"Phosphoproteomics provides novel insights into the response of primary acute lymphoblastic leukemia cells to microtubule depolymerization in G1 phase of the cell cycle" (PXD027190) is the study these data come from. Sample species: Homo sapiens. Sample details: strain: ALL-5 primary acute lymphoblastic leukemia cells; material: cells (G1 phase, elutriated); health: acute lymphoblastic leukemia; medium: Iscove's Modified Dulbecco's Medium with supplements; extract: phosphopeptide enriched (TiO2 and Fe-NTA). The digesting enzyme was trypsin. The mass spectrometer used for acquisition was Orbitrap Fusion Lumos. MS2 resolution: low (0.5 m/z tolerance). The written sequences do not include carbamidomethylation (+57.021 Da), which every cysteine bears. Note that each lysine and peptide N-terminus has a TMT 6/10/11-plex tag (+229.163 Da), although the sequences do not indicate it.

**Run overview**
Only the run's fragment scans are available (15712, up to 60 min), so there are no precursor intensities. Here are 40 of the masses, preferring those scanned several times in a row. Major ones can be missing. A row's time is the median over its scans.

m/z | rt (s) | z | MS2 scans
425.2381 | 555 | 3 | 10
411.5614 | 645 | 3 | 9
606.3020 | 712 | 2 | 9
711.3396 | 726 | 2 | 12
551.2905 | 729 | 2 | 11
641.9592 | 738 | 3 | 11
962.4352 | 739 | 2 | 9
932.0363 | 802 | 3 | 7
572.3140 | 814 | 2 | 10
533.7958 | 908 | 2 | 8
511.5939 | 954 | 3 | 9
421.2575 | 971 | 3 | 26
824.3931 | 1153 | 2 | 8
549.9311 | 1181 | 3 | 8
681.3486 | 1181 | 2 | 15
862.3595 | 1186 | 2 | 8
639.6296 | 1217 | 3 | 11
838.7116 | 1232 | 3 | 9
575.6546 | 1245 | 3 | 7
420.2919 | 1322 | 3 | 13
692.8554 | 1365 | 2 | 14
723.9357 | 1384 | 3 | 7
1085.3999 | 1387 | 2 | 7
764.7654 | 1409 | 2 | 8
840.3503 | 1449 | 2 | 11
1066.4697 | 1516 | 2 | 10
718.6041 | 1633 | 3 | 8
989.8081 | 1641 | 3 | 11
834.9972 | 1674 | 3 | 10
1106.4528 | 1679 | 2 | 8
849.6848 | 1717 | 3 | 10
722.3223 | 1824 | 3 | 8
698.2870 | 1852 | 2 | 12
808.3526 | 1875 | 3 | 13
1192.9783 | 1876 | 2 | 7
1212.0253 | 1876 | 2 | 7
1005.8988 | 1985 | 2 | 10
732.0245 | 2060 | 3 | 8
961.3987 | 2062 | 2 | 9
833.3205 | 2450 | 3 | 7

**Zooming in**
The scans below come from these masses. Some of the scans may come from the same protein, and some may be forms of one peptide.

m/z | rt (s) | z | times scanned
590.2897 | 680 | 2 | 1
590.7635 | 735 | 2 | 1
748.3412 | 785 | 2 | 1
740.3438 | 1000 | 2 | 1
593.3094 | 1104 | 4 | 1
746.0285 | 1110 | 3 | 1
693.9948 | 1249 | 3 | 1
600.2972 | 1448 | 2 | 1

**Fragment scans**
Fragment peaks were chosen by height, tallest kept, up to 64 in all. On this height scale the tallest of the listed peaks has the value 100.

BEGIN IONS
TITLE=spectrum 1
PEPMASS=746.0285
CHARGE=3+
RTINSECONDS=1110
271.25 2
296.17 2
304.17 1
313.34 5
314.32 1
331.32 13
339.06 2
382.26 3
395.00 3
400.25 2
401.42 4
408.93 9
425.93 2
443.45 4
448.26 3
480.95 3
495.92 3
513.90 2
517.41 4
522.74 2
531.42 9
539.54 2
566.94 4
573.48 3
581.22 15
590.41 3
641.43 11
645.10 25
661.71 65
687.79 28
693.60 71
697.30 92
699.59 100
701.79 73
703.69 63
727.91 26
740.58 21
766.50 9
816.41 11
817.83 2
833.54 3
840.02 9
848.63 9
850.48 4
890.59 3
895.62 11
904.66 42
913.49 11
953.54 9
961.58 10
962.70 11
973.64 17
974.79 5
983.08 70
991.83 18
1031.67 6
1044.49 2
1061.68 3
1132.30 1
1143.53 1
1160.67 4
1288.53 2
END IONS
Fragment annotation: y2-18 (313.34), y2 (331.32), b5^2+ (408.93), y7-98^2+ (425.93), b2 (443.45), b7^2+ (495.92), b8^2+ (531.42), b3-17 (573.48), b9^2+ (581.22), b10^2+ (645.10), b13-98^2+ or y13-18^2+ (766.50), b5 (816.41), b14-98^2+ (840.02), y15-98^2+ (848.63), y7-98 (850.48), b15-98^2+ (904.66), b15^2+ (953.54), a7 (962.70), b7-17 (973.64), b7-17 iso1 (974.79), b16^2+ (1031.67), b8 (1061.68), b9 (1160.67)
Hits:
- GRFPESSAVQS(ph)SSFERR, 35%
- GRFPESSAVQSSS(ph)FERR, 35%
- GRFPESSAVQSS(ph)SFERR, 25%

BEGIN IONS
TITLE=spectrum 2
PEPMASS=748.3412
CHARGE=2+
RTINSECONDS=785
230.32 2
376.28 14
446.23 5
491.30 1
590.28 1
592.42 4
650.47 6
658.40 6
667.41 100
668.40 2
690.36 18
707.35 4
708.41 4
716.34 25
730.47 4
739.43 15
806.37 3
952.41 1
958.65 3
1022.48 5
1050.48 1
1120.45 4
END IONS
Fragment annotation: y1 (376.28), b2 (446.23), y2 (491.30), b4 (590.28), y3 (592.42), precursor-18^2+ (739.43), b6-98 (806.37), y7-98 (952.41), b8-98 (1022.48), y7 (1050.48), b8 (1120.45)
Hits:
- SEGSM(ox)S(ph)TDK, 80%
- SEGS(ph)M(ox)STDK, 15%

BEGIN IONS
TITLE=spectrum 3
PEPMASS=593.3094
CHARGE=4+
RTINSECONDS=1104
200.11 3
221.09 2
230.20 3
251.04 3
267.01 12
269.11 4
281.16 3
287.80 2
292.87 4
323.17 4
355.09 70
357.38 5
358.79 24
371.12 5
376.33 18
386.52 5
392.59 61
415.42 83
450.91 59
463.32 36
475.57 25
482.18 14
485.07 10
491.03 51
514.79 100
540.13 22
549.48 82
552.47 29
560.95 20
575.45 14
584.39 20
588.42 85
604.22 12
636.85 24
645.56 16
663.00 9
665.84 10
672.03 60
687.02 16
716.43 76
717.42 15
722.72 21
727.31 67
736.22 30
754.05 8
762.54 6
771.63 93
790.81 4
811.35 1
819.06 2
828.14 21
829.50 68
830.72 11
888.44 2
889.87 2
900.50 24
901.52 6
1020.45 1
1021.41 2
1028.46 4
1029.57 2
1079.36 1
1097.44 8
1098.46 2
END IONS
Fragment annotation: b4^2+ (323.17), b5^2+ (358.79), y1 (376.33), b7^2+ (450.91), y2 (463.32), y4^2+ (475.57), y8^3+ (491.03), b8^2+ or y9^3+ (514.79), y5^2+ (540.13), b9-98^2+ (549.48), y10^3+ (552.47), y3-17 (575.45), y6^2+ (588.42), b4 (645.56), y7^2+ (672.03), y8-98^2+ (687.02), b5 (716.43), b5 iso1 (717.42), y9-98^2+ (722.72), y8^2+ (736.22), y9-18^2+ (762.54), y9^2+ (771.63), y10^2+ (828.14), b6 (829.50), b7 (900.50), b7 iso1 (901.52), b8 (1028.46), b8 iso1 (1029.57), b9-98 (1097.44), b9-98 iso1 (1098.46)
Hits:
- DGQDAIAQS(ph)PEKESK, 99%

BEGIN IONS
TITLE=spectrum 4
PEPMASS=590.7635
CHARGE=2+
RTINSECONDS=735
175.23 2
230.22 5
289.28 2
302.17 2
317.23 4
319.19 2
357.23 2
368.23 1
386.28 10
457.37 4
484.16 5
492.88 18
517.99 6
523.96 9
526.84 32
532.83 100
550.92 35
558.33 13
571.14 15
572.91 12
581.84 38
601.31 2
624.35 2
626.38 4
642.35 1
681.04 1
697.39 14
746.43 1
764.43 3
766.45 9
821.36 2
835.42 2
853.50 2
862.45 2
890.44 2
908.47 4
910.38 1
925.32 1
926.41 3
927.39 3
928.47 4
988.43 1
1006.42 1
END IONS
Fragment annotation: y1 (175.23), a1 (289.28), b1 (317.23), y3 (319.19), b2-98 (386.28), b3-98 (457.37), b2 (484.16), precursor-18^2+ (581.84), b5-98 (601.31), b4-18 (624.35), y6 (626.38), b4 (642.35), y7 (697.39), b6-98 (764.43), y8-98 (766.45), b7-98 (821.36), b6 (862.45), b8-98 (908.47), b8 (1006.42)
Hits:
- SS(ph)ASGYGSR, 98%

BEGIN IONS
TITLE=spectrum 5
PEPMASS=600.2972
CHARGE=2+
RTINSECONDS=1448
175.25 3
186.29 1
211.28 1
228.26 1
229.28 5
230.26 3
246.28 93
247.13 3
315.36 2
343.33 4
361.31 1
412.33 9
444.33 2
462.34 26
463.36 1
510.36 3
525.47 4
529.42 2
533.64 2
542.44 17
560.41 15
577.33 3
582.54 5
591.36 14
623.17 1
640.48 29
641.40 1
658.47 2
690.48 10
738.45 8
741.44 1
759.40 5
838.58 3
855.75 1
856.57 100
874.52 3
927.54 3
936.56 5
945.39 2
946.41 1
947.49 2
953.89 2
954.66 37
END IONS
Fragment annotation: y1 (175.25), y2-17 (229.28), y2 (246.28), b1 (343.33), y3 (361.31), b2-98 (412.33), y4-18 (444.33), y4 (462.34), y4 iso1 (463.36), b2 (510.36), b3-98 (525.47), y5-17 (560.41), y5 (577.33), precursor-18^2+ (591.36), b4-98 (640.48), b4-98 iso1 (641.40), y6 (690.48), b4 (738.45), b5-98 (741.44), y7-98 (759.40), b6-98 (856.57), b7-98 (927.54), b6-18 (936.56), b6 (954.66)
Hits:
- LS(ph)LDTDAR, 99%

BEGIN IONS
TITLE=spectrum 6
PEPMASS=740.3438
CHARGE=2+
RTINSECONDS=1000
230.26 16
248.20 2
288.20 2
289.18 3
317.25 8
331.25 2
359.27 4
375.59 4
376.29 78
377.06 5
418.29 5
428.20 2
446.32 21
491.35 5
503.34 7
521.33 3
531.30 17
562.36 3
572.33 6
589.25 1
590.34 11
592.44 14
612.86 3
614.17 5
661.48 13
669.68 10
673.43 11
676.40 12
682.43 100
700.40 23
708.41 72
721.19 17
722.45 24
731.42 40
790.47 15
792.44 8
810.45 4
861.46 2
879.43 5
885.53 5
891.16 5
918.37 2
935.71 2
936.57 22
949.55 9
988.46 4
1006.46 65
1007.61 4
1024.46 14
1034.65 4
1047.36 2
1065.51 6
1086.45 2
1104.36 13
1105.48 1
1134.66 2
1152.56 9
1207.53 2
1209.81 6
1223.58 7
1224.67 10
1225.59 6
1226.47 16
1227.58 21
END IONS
Fragment annotation: a1 (289.18), b1 (317.25), y1-17 (359.27), y1 (376.29), a2 (418.29), b2-18 (428.20), b2 (446.32), y2 (491.35), b3 (503.34), a4 (562.36), b4-18 (572.33), b4 (590.34), y3 (592.44), y4-98 (661.48), b5 (721.19), precursor-18^2+ (731.42), b6-98 (790.47), y5-98 (792.44), y6-98 (879.43), y7-98 (936.57), b8-98 (1006.46), b8-98 iso1 (1007.61), y7 (1034.65), y8-98 (1065.51), b8-18 (1086.45), b8 (1104.36), b8 iso1 (1105.48)
Hits:
- SEGSMS(ph)TDK, 98%

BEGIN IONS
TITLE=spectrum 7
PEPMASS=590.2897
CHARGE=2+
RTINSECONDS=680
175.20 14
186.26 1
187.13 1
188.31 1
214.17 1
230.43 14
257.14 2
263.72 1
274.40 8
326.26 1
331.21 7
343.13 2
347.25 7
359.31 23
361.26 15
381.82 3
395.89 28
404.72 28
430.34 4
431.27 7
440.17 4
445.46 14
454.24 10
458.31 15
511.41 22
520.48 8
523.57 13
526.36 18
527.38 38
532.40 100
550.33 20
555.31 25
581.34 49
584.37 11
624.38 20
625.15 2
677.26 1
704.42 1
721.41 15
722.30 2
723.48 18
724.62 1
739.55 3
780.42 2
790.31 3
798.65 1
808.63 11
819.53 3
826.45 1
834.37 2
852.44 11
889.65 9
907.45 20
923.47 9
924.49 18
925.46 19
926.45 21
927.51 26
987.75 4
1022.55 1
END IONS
Fragment annotation: y1 (175.20), y2-17 (257.14), y2 (274.40), a1 (331.21), y3-18 (343.13), b1 (359.31), y3 (361.26), b6-98^2+ (404.72), a2 (430.34), b2-18 (440.17), b2 (458.31), b3-98 (527.38), y5 (555.31), precursor-18^2+ (581.34), b4-98 (584.37), y6-98 (624.38), b5-98 (721.41), y7-98 (723.48), y7-98 iso1 (724.62), b5 (819.53), b7-98 (907.45)
Hits:
- EVS(ph)GHSVR, 95%

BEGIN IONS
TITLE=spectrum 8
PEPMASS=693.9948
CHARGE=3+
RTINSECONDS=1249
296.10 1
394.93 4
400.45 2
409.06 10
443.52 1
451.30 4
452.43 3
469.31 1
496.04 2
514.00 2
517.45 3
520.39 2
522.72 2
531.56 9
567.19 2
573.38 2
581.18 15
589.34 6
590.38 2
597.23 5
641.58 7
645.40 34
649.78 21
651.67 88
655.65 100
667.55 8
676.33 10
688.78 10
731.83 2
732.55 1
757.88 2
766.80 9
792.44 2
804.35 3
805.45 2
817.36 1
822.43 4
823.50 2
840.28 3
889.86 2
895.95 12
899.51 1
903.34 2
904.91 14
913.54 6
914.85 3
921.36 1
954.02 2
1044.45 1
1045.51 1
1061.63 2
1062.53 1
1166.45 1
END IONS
Fragment annotation: b5^2+ (409.06), y3 (451.30), b7^2+ (496.04), b8^2+ (531.56), b3-17 (573.38), b9^2+ (581.18), y10^2+ (589.34), b13-98^2+ (766.80), y6 (792.44), y7-98 (822.43), y7-98 iso1 (823.50), b14-98^2+ (840.28), b15-98^2+ (904.91), y8-98 (921.36), b8 (1061.63), b8 iso1 (1062.53), y11-98 (1166.45)
Hits:
- GRFPESSAVQSSS(ph)FER, 85%
- GRFPESSAVQSS(ph)SFER, 10%
- GRFPESSAVQS(ph)SSFER, 5%

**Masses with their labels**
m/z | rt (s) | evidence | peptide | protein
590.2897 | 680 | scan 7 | EVS(ph)GHSVR | SLTM
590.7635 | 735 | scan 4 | SS(ph)ASGYGSR | SLTM
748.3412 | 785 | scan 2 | SEGSM(ox)S(ph)TDK (site uncertain) | SLTM
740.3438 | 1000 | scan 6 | SEGSMS(ph)TDK | SLTM
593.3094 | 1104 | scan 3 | DGQDAIAQS(ph)PEKESK | SLTM
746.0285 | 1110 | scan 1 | GRFPESSAVQS(ph)SSFERR (site uncertain) | SLTM
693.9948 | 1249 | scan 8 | GRFPESSAVQSSS(ph)FER (site uncertain) | SLTM
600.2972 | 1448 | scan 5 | LS(ph)LDTDAR | SLTM

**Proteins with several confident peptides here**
- Scans 1, 2, 3, 4, 5, 6, 7 and 8: 7 peptides of SAFB-like transcription modulator (SLTM, Q9NWH9). These scans cover residues 281-295, 747-754, 777-793, 885-893, 907-914 and 922-930 of its 1034 residues.